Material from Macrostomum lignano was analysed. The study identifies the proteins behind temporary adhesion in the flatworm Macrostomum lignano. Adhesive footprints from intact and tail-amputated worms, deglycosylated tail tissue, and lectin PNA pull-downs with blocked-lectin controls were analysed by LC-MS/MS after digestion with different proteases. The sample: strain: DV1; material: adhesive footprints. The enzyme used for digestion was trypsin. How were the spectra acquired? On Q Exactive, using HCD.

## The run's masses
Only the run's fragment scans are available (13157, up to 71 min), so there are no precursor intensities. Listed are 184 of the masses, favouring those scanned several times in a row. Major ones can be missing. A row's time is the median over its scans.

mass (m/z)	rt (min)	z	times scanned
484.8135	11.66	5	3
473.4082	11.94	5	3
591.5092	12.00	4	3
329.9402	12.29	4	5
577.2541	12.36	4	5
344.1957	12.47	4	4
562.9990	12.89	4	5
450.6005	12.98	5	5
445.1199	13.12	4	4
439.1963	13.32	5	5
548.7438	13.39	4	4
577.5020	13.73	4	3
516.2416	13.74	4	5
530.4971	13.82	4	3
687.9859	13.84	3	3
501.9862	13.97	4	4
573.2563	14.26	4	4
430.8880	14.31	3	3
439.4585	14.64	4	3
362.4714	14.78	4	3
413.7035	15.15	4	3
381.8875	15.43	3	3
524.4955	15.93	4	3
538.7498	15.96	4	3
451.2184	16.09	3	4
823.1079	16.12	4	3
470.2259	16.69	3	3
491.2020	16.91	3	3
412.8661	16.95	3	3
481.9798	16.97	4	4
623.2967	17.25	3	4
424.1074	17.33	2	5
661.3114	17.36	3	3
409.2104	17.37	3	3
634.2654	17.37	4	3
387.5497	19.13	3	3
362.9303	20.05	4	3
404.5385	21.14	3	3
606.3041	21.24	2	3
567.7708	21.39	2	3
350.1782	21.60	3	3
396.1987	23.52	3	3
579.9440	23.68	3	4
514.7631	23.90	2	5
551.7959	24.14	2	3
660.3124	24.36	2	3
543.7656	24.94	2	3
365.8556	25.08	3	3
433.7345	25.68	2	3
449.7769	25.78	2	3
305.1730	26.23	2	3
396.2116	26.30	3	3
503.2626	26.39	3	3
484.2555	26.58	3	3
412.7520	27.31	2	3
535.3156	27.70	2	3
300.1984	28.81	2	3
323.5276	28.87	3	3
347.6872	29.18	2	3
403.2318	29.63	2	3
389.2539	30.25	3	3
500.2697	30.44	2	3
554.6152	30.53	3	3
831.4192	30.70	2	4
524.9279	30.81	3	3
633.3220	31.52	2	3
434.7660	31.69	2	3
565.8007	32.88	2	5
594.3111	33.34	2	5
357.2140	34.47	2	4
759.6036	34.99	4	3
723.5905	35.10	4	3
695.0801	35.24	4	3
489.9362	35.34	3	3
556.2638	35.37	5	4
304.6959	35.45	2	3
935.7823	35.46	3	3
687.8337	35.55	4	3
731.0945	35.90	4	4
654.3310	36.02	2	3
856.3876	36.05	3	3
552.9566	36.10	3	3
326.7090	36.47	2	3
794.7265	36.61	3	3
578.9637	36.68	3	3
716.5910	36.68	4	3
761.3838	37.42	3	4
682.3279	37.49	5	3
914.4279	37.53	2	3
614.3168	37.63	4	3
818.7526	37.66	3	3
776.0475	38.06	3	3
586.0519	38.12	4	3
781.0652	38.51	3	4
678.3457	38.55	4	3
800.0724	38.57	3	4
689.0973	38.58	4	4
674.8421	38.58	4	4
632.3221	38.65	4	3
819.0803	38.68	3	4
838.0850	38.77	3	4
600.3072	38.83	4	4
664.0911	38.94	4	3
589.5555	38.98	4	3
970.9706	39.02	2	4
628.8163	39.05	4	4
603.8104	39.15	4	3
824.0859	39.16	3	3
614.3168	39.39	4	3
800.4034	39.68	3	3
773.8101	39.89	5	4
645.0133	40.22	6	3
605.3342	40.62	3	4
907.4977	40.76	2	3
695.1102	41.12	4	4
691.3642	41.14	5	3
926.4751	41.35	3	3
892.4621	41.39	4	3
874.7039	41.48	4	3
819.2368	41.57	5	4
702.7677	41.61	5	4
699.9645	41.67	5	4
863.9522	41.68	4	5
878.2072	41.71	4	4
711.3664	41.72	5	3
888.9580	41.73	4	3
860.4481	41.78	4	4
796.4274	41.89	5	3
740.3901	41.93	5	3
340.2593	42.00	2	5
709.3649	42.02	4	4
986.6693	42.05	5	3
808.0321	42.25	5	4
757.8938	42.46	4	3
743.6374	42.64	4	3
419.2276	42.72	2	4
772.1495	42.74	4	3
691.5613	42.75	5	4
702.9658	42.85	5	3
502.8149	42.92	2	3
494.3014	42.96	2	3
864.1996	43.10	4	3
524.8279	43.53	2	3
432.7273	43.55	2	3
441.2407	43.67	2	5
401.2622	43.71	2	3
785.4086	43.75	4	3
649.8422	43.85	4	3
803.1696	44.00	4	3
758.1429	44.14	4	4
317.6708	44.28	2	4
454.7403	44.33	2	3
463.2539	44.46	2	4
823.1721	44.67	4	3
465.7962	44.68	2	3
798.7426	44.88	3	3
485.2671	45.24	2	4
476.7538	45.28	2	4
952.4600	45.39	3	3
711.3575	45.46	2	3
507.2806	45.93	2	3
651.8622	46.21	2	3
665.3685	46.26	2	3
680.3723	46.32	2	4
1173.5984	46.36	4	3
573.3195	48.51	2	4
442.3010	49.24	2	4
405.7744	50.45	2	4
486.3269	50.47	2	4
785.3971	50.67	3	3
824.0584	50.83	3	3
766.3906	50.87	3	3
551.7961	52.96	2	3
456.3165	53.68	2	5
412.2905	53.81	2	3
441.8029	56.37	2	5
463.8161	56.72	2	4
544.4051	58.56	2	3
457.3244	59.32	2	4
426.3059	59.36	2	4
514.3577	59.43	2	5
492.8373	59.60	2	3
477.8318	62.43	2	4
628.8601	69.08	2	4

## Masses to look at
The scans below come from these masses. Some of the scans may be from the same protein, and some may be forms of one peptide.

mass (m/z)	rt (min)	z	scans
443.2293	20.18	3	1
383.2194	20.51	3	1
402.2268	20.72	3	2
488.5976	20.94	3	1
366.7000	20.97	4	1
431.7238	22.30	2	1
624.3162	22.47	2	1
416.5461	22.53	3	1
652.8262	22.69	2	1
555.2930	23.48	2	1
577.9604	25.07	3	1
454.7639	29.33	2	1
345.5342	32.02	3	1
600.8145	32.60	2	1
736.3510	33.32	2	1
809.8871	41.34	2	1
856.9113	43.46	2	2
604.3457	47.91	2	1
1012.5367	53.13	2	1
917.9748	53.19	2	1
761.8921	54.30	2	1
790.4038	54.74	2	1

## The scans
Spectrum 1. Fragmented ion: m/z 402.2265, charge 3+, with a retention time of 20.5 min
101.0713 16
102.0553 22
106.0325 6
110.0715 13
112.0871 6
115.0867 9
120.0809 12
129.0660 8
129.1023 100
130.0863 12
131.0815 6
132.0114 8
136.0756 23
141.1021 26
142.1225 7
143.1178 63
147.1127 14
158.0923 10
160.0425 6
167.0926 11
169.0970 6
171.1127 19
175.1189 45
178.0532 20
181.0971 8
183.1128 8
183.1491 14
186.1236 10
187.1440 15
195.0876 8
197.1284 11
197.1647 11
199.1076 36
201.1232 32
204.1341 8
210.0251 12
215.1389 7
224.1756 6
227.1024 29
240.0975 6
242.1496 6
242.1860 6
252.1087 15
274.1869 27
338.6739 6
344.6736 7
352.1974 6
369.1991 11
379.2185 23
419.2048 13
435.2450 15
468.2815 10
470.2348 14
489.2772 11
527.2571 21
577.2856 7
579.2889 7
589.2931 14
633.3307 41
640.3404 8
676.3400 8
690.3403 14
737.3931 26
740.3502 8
First choice: KLPEPIGH(cam)EK (favoured); KLPEPIGHE(cam)K (outside chance)
The doubt is over which residue is modified.
Protein: VWFD domain-containing protein (BOX15_Mlig026472g1, A0A267H9D8), if the peptide is right
Fragment assignments (top candidate):
  147.1127 y1+
  470.2348 y3+
  527.2571 y4+
  640.3404 y5+
  737.3931 y6+
  369.1991 y6++
  242.1860 b2+
  468.2815 b4+
  129.1023 y1-H2O+
  130.0863 y1-NH3+
  224.1756 b2-H2O+
  102.0553 E immonium
  110.0715 H immonium

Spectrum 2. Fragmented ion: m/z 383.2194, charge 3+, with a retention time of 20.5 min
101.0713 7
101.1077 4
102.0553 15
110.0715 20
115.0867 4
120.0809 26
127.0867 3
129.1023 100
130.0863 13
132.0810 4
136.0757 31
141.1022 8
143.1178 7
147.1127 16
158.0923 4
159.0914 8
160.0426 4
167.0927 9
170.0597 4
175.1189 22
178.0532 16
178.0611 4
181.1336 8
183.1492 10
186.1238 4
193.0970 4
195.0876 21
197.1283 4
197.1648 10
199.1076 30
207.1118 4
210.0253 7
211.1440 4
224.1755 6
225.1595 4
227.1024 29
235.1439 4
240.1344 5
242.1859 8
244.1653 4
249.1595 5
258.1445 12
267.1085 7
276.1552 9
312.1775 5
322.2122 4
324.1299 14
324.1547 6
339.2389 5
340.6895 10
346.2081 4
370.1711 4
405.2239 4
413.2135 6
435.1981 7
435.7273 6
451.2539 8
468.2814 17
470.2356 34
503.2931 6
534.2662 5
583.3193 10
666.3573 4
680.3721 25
First choice: KLPEPIGHEK (secure)
Protein: VWFD domain-containing protein (BOX15_Mlig026472g1, A0A267H9D8)
Fragment assignments:
  147.1127 y1+
  276.1552 y2+
  413.2135 y3+
  207.1118 y3++
  470.2356 y4+
  583.3193 y5+
  680.3721 y6+
  340.6895 y6++
  242.1859 b2+
  339.2389 b3+
  468.2814 b4+
  129.1023 y1-H2O+
  130.0863 y1-NH3+
  258.1445 y2-H2O+
  224.1755 b2-H2O+
  225.1595 b2-NH3+
  322.2122 b3-NH3+
  451.2539 b4-NH3+
  101.1077 a1+
  324.1299 internal GHE
  324.1547 internal PEP
  405.2239 internal PIGH
  534.2662 internal PIGHE
  102.0553 E immonium
  110.0715 H immonium

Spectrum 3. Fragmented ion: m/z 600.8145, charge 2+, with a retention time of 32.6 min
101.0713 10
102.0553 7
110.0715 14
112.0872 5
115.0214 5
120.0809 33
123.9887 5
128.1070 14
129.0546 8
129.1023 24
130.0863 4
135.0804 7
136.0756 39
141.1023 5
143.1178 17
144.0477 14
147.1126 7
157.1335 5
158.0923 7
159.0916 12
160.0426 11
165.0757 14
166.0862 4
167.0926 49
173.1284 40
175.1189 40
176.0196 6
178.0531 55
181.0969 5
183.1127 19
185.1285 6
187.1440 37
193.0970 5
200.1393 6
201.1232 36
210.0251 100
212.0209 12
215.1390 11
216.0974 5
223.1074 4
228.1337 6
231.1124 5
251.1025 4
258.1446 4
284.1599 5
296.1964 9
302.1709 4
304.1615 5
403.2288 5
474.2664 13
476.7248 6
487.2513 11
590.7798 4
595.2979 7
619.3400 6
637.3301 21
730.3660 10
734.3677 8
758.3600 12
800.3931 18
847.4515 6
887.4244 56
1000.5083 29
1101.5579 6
First choice: VTISYYAVER (secure)
Protein: VWFD domain-containing protein (BOX15_Mlig026472g1, A0A267H9D8)
Fragment assignments:
  175.1189 y1+
  304.1615 y2+
  403.2288 y3+
  474.2664 y4+
  637.3301 y5+
  800.3931 y6+
  887.4244 y7+
  1000.5083 y8+
  1101.5579 y9+
  201.1232 b2+
  158.0923 y1-NH3+
  183.1127 b2-H2O+
  296.1964 b3-H2O+
  173.1284 a2+
  284.1599 internal TIS-H2O
  302.1709 internal TIS
  102.0553 E immonium
  112.0872 R-NH3 immonium
  136.0756 Y immonium

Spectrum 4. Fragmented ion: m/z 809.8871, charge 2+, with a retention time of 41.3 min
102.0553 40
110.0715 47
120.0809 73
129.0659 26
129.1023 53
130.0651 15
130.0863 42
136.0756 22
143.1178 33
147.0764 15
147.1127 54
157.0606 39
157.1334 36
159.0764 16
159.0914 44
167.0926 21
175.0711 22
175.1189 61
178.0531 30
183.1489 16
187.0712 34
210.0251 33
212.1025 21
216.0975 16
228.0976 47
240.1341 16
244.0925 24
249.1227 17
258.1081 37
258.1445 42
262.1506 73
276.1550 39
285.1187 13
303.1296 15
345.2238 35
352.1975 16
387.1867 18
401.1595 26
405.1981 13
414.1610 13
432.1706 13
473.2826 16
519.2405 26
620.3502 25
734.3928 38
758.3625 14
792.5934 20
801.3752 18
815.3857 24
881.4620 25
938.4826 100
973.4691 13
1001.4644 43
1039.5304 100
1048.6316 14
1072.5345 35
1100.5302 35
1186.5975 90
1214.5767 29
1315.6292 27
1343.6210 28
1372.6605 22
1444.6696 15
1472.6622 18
First choice: SSAGEFTGFNFQGLR isolated at M+1 (probable)
Protein: Profilin (BOX15_Mlig019672g1, A0A267EYG3)
Fragment assignments:
  175.1189 y1+
  345.2238 y3+
  473.2826 y4+
  620.3502 y5+
  734.3928 y6+
  881.4620 y7+
  938.4826 y8+
  1039.5304 y9+
  1186.5975 y10+
  1315.6292 y11+
  1372.6605 y12+
  175.0711 b2+
  303.1296 b4+
  432.1706 b5+
  157.0606 b2-H2O+
  228.0976 b3-H2O+
  285.1187 b4-H2O+
  414.1610 b5-H2O+
  147.0764 a2+
  216.0975 internal SAG
  258.1081 internal AGE
  102.0553 E immonium
  120.0809 F immonium

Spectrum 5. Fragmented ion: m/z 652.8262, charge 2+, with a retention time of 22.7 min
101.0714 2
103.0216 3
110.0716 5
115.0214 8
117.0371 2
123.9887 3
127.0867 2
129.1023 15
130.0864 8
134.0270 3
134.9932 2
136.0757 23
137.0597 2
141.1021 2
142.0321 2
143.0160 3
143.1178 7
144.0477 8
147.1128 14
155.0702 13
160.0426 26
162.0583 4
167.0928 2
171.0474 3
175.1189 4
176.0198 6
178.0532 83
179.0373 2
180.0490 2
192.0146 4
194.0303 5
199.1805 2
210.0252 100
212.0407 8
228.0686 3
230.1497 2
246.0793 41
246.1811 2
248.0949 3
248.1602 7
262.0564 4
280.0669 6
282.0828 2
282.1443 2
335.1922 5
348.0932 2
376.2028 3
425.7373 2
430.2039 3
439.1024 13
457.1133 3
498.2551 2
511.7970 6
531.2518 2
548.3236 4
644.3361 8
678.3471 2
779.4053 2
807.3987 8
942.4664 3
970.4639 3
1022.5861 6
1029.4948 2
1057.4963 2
First choice: (cam)-RTDTIYYSTK (uncertain); RTD(cam)TIYYSTK (outside chance)
The doubt is over which residue is modified.
Protein: VWFD domain-containing protein (BOX15_Mlig026472g1, A0A267H9D8), if the peptide is right
Fragment assignments (top candidate):
  147.1128 y1+
  248.1602 y2+
  335.1922 y3+
  498.2551 y4+
  430.2039 b3+
  531.2518 b4+
  644.3361 b5+
  807.3987 b6+
  970.4639 b7+
  1057.4963 b8+
  129.1023 y1-H2O+
  130.0864 y1-NH3+
  230.1497 y2-H2O+
  779.4053 a6+
  942.4664 a7+
  1029.4948 a8+
  136.0757 Y immonium

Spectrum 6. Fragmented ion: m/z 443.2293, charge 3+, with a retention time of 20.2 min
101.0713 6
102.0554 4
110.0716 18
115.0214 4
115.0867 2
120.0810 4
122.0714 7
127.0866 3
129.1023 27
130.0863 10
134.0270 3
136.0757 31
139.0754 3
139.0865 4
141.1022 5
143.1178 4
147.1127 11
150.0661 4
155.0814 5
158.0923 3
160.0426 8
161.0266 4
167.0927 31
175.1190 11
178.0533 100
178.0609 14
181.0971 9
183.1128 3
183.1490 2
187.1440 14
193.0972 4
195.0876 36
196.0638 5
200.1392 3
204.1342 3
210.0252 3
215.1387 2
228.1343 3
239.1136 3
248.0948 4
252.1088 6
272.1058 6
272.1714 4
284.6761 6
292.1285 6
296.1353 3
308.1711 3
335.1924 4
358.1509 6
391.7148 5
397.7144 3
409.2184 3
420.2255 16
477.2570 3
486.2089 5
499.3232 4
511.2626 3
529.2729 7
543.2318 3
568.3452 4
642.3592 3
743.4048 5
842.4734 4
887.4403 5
First choice: GHYQVTIH(cam)TSK (probable)
Protein: VWFD domain-containing protein (BOX15_Mlig026472g1, A0A267H9D8)
Fragment assignments:
  147.1127 y1+
  335.1924 y3+
  529.2729 y4+
  642.3592 y5+
  743.4048 y6+
  842.4734 y7+
  195.0876 b2+
  358.1509 b3+
  486.2089 b4+
  129.1023 y1-H2O+
  130.0863 y1-NH3+
  511.2626 y4-H2O+
  477.2570 y8-NH3++
  167.0927 a2+
  409.2184 internal TIH(cam)
  101.0713 Q immonium
  110.0716 H immonium
  136.0757 Y immonium

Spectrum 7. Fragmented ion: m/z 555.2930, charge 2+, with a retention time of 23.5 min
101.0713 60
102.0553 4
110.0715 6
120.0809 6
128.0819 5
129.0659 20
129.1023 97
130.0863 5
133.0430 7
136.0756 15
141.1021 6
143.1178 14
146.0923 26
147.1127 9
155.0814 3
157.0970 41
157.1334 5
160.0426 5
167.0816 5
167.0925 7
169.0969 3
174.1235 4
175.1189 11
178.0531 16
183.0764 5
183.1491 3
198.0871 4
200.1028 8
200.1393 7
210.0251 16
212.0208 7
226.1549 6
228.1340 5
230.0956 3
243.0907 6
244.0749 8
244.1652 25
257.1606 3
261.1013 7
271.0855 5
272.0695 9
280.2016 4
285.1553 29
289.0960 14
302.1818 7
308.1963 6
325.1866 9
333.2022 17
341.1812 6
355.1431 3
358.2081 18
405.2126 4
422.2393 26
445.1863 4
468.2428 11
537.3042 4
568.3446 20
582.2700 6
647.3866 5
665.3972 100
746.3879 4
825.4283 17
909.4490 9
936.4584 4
First choice: GVQC(cam)PPINPK (secure)
Protein: VWFD domain-containing protein (BOX15_Mlig026472g1, A0A267H9D8)
Fragment assignments:
  147.1127 y1+
  244.1652 y2+
  358.2081 y3+
  568.3446 y5+
  665.3972 y6+
  333.2022 y6++
  825.4283 y7+
  157.0970 b2+
  285.1553 b3+
  445.1863 b4+
  130.0863 y1-NH3+
  226.1549 y2-H2O+
  341.1812 y3-NH3+
  936.4584 y8-NH3+
  129.1023 a2+
  257.1606 a3+
  200.1393 internal VQ-CO
  228.1340 internal VQ
  261.1013 internal QC(cam)-CO
  289.0960 internal QC(cam)
  308.1963 internal PPI
  325.1866 internal PIN
  355.1431 internal C(cam)PP
  422.2393 internal PPIN
  101.0713 Q immonium
  133.0430 C(cam) immonium

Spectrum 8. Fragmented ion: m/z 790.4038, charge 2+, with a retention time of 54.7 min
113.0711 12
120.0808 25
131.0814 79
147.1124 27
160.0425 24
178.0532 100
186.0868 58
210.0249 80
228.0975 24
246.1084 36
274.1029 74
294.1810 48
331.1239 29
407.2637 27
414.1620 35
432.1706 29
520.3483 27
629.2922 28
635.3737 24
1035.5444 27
First choice: (cam)-TDGTLDVWDLLFK (favoured)
Protein: Uncharacterized protein (BOX15_Mlig008431g2, A0A267EJ23), if the peptide is right
Fragment assignments:
  147.1124 y1+
  294.1810 y2+
  407.2637 y3+
  520.3483 y4+
  635.3737 y5+
  1035.5444 y8+
  274.1029 b2+
  331.1239 b3+
  432.1706 b4+
  414.1620 b4-H2O+
  131.0814 a1+
  246.1084 a2+
  120.0808 F immonium

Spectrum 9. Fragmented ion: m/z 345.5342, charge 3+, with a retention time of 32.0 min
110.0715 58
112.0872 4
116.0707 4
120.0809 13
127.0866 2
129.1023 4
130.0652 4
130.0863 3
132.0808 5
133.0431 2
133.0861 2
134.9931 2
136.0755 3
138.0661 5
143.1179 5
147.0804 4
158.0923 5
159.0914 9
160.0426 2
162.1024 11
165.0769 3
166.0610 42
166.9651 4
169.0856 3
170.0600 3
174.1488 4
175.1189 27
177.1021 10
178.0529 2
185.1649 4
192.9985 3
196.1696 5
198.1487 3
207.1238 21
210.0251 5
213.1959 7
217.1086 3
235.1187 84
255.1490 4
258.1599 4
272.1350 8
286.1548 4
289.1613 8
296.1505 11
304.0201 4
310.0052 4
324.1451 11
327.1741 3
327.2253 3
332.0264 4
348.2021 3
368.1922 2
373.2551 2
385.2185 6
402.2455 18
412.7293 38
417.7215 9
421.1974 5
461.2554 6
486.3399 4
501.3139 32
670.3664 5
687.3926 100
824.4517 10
First choice: IPHWVLNR (secure)
Protein: Small ribosomal subunit protein uS13 (A0A1I8F228)
Fragment assignments:
  175.1189 y1+
  289.1613 y2+
  402.2455 y3+
  501.3139 y4+
  687.3926 y5+
  824.4517 y6+
  412.7293 y6++
  461.2554 y7++
  348.2021 b3+
  158.0923 y1-NH3+
  272.1350 y2-NH3+
  385.2185 y3-NH3+
  670.3664 y5-NH3+
  207.1238 internal PH-CO
  235.1187 internal PH
  258.1599 internal WV-CO
  286.1548 internal WV
  296.1505 internal HW-CO
  324.1451 internal HW
  421.1974 internal PHW
  110.0715 H immonium
  112.0872 R-NH3 immonium
  159.0914 W immonium

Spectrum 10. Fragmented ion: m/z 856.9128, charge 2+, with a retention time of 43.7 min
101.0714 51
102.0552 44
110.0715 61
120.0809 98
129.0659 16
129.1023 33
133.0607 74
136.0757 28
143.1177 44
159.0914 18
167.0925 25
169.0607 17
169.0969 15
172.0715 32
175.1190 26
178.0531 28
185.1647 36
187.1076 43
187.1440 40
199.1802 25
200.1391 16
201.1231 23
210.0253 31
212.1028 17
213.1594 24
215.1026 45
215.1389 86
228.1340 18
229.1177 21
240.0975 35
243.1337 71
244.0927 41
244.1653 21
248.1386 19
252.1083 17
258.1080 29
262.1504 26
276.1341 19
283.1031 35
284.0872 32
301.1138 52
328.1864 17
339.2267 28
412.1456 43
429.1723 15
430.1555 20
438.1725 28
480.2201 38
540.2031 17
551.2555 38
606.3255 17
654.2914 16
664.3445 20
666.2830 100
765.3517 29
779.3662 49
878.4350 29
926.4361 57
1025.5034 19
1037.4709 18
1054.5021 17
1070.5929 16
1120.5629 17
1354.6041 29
First choice: unknown

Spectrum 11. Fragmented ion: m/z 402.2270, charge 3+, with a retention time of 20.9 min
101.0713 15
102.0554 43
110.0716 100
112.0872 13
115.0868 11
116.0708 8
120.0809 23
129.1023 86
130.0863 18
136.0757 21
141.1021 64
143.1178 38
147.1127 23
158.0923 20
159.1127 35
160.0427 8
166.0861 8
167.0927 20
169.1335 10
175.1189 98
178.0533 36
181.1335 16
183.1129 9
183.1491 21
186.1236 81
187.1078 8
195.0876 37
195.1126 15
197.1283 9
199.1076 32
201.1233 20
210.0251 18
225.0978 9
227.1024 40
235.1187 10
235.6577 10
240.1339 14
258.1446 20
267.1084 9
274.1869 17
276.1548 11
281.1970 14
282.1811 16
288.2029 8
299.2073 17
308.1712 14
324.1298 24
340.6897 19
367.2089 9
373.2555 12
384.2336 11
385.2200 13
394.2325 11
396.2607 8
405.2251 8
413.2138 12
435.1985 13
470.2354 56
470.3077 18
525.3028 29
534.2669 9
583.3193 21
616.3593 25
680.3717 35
Relative to scan 2, this peptide measures about 57.02 Da heavier. The peaks in common include that scan's y1+, y2+, y3+, y4+, y5+, y6+ and y6++. Moved by the same mass: that scan's b2+ to 299.2073, b3+ to 396.2607, b4+ to 525.3028.
First choice: (cam)-KLPEPIGHEK (favoured); K(cam)LPEPIGHEK (outside chance)
The doubt is over which residue is modified.
Protein: VWFD domain-containing protein (BOX15_Mlig026472g1, A0A267H9D8)
Fragment assignments (top candidate):
  147.1127 y1+
  276.1548 y2+
  413.2138 y3+
  470.2354 y4+
  583.3193 y5+
  680.3717 y6+
  340.6897 y6++
  186.1236 b1+
  299.2073 b2+
  396.2607 b3+
  525.3028 b4+
  129.1023 y1-H2O+
  130.0863 y1-NH3+
  258.1446 y2-H2O+
  281.1970 b2-H2O+
  282.1811 b2-NH3+
  141.1021 b2-H2O++
  308.1712 internal IGH
  324.1298 internal GHE
  405.2251 internal PIGH
  534.2669 internal PIGHE
  102.0554 E immonium
  110.0716 H immonium

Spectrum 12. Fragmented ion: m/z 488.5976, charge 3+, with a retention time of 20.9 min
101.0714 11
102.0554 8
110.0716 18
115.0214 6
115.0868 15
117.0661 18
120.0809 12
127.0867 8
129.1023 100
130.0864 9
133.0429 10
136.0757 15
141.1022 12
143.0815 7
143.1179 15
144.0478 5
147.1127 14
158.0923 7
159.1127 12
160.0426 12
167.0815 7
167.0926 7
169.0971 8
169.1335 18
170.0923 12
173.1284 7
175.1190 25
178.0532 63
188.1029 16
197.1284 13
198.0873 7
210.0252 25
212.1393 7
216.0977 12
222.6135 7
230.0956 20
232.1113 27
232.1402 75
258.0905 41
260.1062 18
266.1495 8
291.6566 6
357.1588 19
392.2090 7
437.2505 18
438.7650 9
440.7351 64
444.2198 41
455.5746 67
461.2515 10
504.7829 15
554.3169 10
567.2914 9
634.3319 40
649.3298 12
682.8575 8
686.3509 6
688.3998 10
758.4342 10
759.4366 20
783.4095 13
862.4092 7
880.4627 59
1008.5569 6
First choice: VPC(cam)VKPPNKPDGR (secure)
Protein: VWFD domain-containing protein (BOX15_Mlig026472g1, A0A267H9D8)
Fragment assignments:
  175.1190 y1+
  232.1402 y2+
  444.2198 y4+
  222.6135 y4++
  686.3509 y6+
  783.4095 y7+
  392.2090 y7++
  880.4627 y8+
  440.7351 y8++
  1008.5569 y9+
  504.7829 y9++
  554.3169 y10++
  634.3319 y11++
  682.8575 y12++
  455.5746 y12+++
  197.1284 b2+
  357.1588 b3+
  158.0923 y1-NH3+
  567.2914 b5-NH3+
  169.1335 a2+
  437.2505 internal KPPN
  649.3298 internal PPNKPD
  133.0429 C(cam) immonium

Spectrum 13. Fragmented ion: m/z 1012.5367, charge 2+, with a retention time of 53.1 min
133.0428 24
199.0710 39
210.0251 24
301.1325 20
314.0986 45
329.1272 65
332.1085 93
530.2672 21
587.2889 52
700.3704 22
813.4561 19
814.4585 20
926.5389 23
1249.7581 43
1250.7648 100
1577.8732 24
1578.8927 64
First choice: DTDLPAC(cam)PILLLLGGPGSGR isolated at M+2 (probable)
Protein: Adenylate kinase (A0A1I8IMX6)
Fragment assignments:
  530.2672 y6+
  587.2889 y7+
  700.3704 y8+
  813.4561 y9+
  926.5389 y10+
  1249.7581 y13+
  1577.8732 y16+
  332.1085 b3+
  199.0710 b2-H2O+
  314.0986 b3-H2O+
  329.1272 internal PAC(cam)
  133.0428 C(cam) immonium
  814.4585 y9+ isotope
  1250.7648 y13+ isotope

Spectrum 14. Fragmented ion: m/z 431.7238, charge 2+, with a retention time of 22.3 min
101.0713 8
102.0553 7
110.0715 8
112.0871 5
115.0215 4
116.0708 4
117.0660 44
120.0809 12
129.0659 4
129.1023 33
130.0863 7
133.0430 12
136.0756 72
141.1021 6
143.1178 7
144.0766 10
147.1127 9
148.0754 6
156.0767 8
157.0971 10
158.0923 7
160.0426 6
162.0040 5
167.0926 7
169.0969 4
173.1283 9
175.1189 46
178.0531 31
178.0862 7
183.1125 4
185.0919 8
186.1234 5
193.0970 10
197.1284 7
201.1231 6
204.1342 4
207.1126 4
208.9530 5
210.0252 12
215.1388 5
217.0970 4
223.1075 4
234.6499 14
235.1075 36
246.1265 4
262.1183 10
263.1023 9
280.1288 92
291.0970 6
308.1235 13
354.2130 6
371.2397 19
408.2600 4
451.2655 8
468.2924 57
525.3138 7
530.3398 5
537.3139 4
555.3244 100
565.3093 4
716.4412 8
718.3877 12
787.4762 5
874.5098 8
First choice: (cam)-SYSPPVR (favoured)
Protein: VWFD domain-containing protein (BOX15_Mlig026472g1, A0A267H9D8), if the peptide is right
Fragment assignments:
  175.1189 y1+
  371.2397 y3+
  468.2924 y4+
  234.6499 y4++
  555.3244 y5+
  718.3877 y6+
  308.1235 b2+
  158.0923 y1-NH3+
  354.2130 y3-NH3+
  451.2655 y4-NH3+
  537.3139 y5-H2O+
  117.0660 a1+
  280.1288 a2+
  157.0971 internal SP-CO
  185.0919 internal SP
  197.1284 internal PV
  112.0871 R-NH3 immonium
  136.0756 Y immonium

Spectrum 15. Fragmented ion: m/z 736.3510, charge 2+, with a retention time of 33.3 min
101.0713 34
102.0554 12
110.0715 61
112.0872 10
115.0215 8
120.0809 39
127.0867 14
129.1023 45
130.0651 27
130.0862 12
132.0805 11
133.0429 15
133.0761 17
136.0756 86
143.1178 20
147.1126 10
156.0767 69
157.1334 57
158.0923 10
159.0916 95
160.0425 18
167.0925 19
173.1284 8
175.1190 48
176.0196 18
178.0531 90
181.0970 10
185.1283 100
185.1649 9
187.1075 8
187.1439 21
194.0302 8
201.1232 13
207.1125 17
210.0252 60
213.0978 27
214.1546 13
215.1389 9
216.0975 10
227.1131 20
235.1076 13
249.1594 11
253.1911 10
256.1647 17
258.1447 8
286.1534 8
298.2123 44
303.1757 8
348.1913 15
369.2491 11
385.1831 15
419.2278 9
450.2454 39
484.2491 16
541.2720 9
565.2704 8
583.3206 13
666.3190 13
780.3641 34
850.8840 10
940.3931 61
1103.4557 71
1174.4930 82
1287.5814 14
First choice: LAIAYC(cam)NTDFQR (secure)
Protein: Uncharacterized protein (BOX15_Mlig008431g2, A0A267EJ23)
Fragment assignments:
  175.1190 y1+
  303.1757 y2+
  450.2454 y3+
  565.2704 y4+
  666.3190 y5+
  780.3641 y6+
  940.3931 y7+
  1103.4557 y8+
  1174.4930 y9+
  1287.5814 y10+
  185.1283 b2+
  298.2123 b3+
  369.2491 b4+
  158.0923 y1-NH3+
  286.1534 y2-NH3+
  157.1334 a2+
  207.1125 internal AY-CO
  216.0975 internal NT
  235.1076 internal AY
  256.1647 internal AIA
  348.1913 internal IAY
  419.2278 internal AIAY
  101.0713 Q immonium
  112.0872 R-NH3 immonium
  120.0809 F immonium
  133.0429 C(cam) immonium
  136.0756 Y immonium

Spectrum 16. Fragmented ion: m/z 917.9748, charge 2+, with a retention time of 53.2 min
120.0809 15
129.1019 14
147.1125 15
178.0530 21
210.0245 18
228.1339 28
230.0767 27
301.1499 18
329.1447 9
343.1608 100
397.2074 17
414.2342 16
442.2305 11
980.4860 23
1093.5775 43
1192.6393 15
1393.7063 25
First choice: INDVSNVLTDFEELVK (probable)
Protein: Eukaryotic translation initiation factor 3 subunit C (A0A1I8GSS6)
Fragment assignments:
  147.1125 y1+
  980.4860 y8+
  1093.5775 y9+
  1192.6393 y10+
  1393.7063 y12+
  228.1339 b2+
  343.1608 b3+
  442.2305 b4+
  129.1019 y1-H2O+
  414.2342 a4+
  230.0767 internal ND
  301.1499 internal VSN
  329.1447 internal NDV
  120.0809 F immonium

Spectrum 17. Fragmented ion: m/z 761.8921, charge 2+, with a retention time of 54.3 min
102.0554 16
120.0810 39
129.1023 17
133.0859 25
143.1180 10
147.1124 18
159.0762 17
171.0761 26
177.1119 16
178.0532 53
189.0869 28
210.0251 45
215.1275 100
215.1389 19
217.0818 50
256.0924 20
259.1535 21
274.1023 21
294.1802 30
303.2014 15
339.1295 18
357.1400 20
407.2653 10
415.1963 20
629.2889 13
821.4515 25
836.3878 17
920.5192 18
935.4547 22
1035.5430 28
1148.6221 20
First choice: TDGTLDVWDLLFK (secure)
Protein: Uncharacterized protein (BOX15_Mlig008431g2, A0A267EJ23)
Fragment assignments:
  147.1124 y1+
  294.1802 y2+
  407.2653 y3+
  821.4515 y6+
  920.5192 y7+
  1035.5430 y8+
  1148.6221 y9+
  217.0818 b2+
  274.1023 b3+
  129.1023 y1-H2O+
  256.0924 b3-H2O+
  357.1400 b4-H2O+
  189.0869 a2+
  159.0762 internal GT
  215.1389 internal TL
  415.1963 internal WDL
  120.0810 F immonium

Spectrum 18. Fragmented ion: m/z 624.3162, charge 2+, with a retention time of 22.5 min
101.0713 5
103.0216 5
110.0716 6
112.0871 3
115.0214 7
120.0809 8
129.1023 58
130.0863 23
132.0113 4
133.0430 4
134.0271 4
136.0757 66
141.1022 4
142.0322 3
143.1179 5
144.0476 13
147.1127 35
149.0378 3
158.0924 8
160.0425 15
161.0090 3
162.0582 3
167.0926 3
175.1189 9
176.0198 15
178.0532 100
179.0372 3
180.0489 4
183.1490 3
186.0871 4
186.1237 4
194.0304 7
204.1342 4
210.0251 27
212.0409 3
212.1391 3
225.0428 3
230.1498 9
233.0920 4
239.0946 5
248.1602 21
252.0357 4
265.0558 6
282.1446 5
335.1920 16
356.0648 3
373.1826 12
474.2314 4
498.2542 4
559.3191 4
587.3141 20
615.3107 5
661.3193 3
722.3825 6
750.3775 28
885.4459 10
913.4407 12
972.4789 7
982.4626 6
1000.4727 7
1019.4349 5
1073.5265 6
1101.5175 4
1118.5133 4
First choice: RTDTIYYSTK (secure)
Protein: VWFD domain-containing protein (BOX15_Mlig026472g1, A0A267H9D8)
Fragment assignments:
  147.1127 y1+
  248.1602 y2+
  335.1920 y3+
  498.2542 y4+
  661.3193 y5+
  373.1826 b3+
  474.2314 b4+
  587.3141 b5+
  750.3775 b6+
  913.4407 b7+
  1000.4727 b8+
  1101.5175 b9+
  129.1023 y1-H2O+
  130.0863 y1-NH3+
  230.1498 y2-H2O+
  982.4626 b8-H2O+
  559.3191 a5+
  722.3825 a6+
  885.4459 a7+
  972.4789 a8+
  1073.5265 a9+
  615.3107 precursor-H2O++
  112.0871 R-NH3 immonium
  136.0757 Y immonium

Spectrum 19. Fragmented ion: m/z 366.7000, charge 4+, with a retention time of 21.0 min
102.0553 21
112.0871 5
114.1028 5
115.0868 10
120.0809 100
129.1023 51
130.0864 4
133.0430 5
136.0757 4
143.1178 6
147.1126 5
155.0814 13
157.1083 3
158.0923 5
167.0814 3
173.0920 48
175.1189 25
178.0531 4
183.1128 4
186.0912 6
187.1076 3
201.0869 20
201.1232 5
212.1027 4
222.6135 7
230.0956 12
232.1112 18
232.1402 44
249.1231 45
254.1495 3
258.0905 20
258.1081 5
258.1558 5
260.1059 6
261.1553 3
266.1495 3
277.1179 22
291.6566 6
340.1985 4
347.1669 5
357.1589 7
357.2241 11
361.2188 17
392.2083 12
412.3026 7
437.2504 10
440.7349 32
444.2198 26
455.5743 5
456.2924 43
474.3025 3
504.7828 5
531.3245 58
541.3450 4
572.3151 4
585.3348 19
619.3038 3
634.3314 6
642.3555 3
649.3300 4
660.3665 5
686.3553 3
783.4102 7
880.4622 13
The same neutral mass as scan 12, at another charge and at about the same time. The peaks in common include that scan's y6+, y7+, y7++, y8+, y8++, y9++, y11++ and y12+++.
First choice: VPC(cam)VKPPNKPDGR (secure)
Protein: VWFD domain-containing protein (BOX15_Mlig026472g1, A0A267H9D8)
Fragment assignments:
  175.1189 y1+
  232.1402 y2+
  347.1669 y3+
  444.2198 y4+
  222.6135 y4++
  572.3151 y5+
  686.3553 y6+
  783.4102 y7+
  392.2083 y7++
  880.4622 y8+
  440.7349 y8++
  504.7828 y9++
  634.3314 y11++
  455.5743 y12+++
  357.1589 b3+
  157.1083 y1-H2O+
  158.0923 y1-NH3+
  340.1985 internal PNK
  437.2504 internal KPPN
  649.3300 internal PPNKPD
  112.0871 R-NH3 immonium
  133.0430 C(cam) immonium

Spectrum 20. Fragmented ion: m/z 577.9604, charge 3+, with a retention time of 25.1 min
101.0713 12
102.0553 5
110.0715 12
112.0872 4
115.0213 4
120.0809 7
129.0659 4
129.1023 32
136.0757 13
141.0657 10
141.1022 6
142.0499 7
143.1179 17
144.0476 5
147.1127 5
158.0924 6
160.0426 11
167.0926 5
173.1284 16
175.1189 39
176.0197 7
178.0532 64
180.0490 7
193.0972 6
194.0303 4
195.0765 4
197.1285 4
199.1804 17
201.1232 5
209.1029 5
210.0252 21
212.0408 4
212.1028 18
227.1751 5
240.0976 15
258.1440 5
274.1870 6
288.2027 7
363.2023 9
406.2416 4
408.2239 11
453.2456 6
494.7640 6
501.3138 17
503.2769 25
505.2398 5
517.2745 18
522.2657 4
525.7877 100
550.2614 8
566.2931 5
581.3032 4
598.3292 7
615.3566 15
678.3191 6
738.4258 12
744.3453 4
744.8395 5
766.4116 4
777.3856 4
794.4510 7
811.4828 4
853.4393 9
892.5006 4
First choice: ILQNSDAHSTVYVER (favoured)
Protein: Eukaryotic translation initiation factor 3 subunit C (A0A1I8GSS6), if the peptide is right
Fragment assignments:
  175.1189 y1+
  566.2931 y4+
  766.4116 y6+
  853.4393 y7+
  227.1751 b2+
  158.0924 y1-NH3+
  522.2657 y9-H2O++
  744.3453 y13-H2O++
  744.8395 y13-NH3++
  199.1804 a2+
  101.0713 Q immonium
  102.0553 E immonium
  110.0715 H immonium
  112.0872 R-NH3 immonium
  136.0757 Y immonium

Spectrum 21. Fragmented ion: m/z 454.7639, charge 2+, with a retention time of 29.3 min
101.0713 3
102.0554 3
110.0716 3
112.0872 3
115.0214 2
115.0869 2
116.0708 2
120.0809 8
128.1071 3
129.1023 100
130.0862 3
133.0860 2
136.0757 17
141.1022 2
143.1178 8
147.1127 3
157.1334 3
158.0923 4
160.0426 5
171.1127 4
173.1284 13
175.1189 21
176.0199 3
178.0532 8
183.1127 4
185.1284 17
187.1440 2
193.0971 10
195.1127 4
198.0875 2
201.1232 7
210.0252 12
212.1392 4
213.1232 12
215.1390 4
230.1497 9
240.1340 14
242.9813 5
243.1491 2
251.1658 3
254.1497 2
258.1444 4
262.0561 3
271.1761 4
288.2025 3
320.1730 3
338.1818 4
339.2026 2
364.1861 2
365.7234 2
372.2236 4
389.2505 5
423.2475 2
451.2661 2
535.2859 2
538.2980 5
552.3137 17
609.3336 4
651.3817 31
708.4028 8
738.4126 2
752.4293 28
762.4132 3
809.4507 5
First choice: (cam)-VTVYTLR (favoured)
Protein: VWFD domain-containing protein (BOX15_Mlig026472g1, A0A267H9D8), if the peptide is right
Fragment assignments:
  175.1189 y1+
  288.2025 y2+
  389.2505 y3+
  552.3137 y4+
  651.3817 y5+
  752.4293 y6+
  258.1444 b2+
  158.0923 y1-NH3+
  271.1761 y2-NH3+
  372.2236 y3-NH3+
  535.2859 y4-NH3+
  240.1340 b2-H2O+
  339.2026 b3-H2O+
  129.1023 a1+
  230.1497 a2+
  173.1284 internal TV-CO
  183.1127 internal TV-H2O
  187.1440 internal TL-CO
  201.1232 internal TV
  215.1390 internal TL
  364.1861 internal TVY
  112.0872 R-NH3 immonium
  136.0757 Y immonium

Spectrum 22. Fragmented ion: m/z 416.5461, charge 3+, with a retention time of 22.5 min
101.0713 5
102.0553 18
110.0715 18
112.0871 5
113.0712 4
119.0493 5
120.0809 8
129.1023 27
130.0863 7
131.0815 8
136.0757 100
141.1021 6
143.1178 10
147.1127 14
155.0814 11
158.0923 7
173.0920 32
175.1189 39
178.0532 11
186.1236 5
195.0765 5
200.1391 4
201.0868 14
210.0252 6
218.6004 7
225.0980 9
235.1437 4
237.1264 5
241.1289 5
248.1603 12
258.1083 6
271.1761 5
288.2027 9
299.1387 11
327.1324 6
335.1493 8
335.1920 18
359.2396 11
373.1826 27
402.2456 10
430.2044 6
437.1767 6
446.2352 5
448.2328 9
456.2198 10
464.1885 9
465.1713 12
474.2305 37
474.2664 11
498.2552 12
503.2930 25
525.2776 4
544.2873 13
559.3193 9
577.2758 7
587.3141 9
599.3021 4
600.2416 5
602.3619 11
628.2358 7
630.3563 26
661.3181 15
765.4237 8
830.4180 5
The same neutral mass as scan 18, in a different charge state and at about the same time. Shared peaks include that scan's b3+, b4+, b5+, y1+, y2+, y3+, y4+ and y5+.
First choice: RTDTIYYSTK (secure)
Protein: VWFD domain-containing protein (BOX15_Mlig026472g1, A0A267H9D8)
Fragment assignments:
  147.1127 y1+
  248.1603 y2+
  335.1920 y3+
  498.2552 y4+
  661.3181 y5+
  373.1826 b3+
  474.2305 b4+
  587.3141 b5+
  129.1023 y1-H2O+
  130.0863 y1-NH3+
  241.1289 b2-NH3+
  456.2198 b4-H2O+
  446.2352 a4+
  559.3193 a5+
  112.0871 R-NH3 immonium
  136.0757 Y immonium

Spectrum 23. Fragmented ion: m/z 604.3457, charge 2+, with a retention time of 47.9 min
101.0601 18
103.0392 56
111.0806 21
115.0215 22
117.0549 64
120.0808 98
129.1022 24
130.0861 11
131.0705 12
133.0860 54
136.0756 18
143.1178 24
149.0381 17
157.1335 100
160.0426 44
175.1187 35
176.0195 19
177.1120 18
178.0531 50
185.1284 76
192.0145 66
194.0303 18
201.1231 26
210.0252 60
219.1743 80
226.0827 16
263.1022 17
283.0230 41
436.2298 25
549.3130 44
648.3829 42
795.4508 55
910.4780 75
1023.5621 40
First choice: ALIDFVIFNR (secure)
Protein: Adenylate kinase (A0A1I8IMX6)
Fragment assignments:
  175.1187 y1+
  436.2298 y3+
  549.3130 y4+
  648.3829 y5+
  795.4508 y6+
  910.4780 y7+
  1023.5621 y8+
  185.1284 b2+
  157.1335 a2+
  263.1022 internal DF
  120.0808 F immonium

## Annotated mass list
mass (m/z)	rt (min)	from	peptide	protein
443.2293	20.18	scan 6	GHYQVTIH(cam)TSK	VWFD domain-containing protein (A0A267H9D8)
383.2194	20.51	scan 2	KLPEPIGHEK	VWFD domain-containing protein (A0A267H9D8)
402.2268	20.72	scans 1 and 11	(cam)-KLPEPIGHEK (site uncertain)	VWFD domain-containing protein (A0A267H9D8)
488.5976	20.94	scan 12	VPC(cam)VKPPNKPDGR	VWFD domain-containing protein (A0A267H9D8)
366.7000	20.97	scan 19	VPC(cam)VKPPNKPDGR	VWFD domain-containing protein (A0A267H9D8)
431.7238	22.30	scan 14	(cam)-SYSPPVR (uncertain)	VWFD domain-containing protein (A0A267H9D8), if the peptide is right
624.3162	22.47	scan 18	RTDTIYYSTK	VWFD domain-containing protein (A0A267H9D8)
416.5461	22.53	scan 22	RTDTIYYSTK	VWFD domain-containing protein (A0A267H9D8)
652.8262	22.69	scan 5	(cam)-RTDTIYYSTK (only a guess)	VWFD domain-containing protein (A0A267H9D8), if the peptide is right
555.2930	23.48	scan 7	GVQC(cam)PPINPK	VWFD domain-containing protein (A0A267H9D8)
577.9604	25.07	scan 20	ILQNSDAHSTVYVER (uncertain)	Eukaryotic translation initiation factor 3 subunit C (A0A1I8GSS6), if the peptide is right
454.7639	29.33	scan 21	(cam)-VTVYTLR (uncertain)	VWFD domain-containing protein (A0A267H9D8), if the peptide is right
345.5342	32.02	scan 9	IPHWVLNR	Small ribosomal subunit protein uS13 (A0A1I8F228)
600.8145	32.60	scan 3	VTISYYAVER	VWFD domain-containing protein (A0A267H9D8)
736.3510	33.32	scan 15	LAIAYC(cam)NTDFQR	Uncharacterized protein (A0A267EJ23)
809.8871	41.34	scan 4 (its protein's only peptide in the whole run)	SSAGEFTGFNFQGLR isolated at M+1	Profilin (A0A267EYG3) (rests on one peptide)
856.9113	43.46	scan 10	not assigned	-
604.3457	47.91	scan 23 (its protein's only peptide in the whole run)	ALIDFVIFNR	Adenylate kinase (A0A1I8IMX6) (rests on one peptide)
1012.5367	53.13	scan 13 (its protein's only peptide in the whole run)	DTDLPAC(cam)PILLLLGGPGSGR isolated at M+2	Adenylate kinase (A0A1I8IMX6) (rests on one peptide)
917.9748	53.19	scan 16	INDVSNVLTDFEELVK	Eukaryotic translation initiation factor 3 subunit C (A0A1I8GSS6)
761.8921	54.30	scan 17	TDGTLDVWDLLFK	Uncharacterized protein (A0A267EJ23)
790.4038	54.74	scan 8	(cam)-TDGTLDVWDLLFK (uncertain)	Uncharacterized protein (A0A267EJ23), if the peptide is right

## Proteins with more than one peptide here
- Scans 2, 3, 6, 7, 11, 12, 18, 19 and 22: 6 peptides of VWFD domain-containing protein (BOX15_Mlig026472g1, A0A267H9D8). These scans cover residues 1489-1499, 1635-1644, 1685-1694, 1751-1760, 1806-1815 and 1899-1911 of its 3797 residues. Scans 1, 5, 14 and 21 may belong here too.
- Scans 13 and 23: 2 peptides of Adenylate kinase (A0A1I8IMX6). These scans cover residues 573-592 and 740-749 of its 750 residues.
- Scans 15 and 17: 2 peptides of Uncharacterized protein (BOX15_Mlig008431g2, A0A267EJ23). These scans cover residues 185-196 and 435-447 of its 638 residues. Scan 8 may belong here too.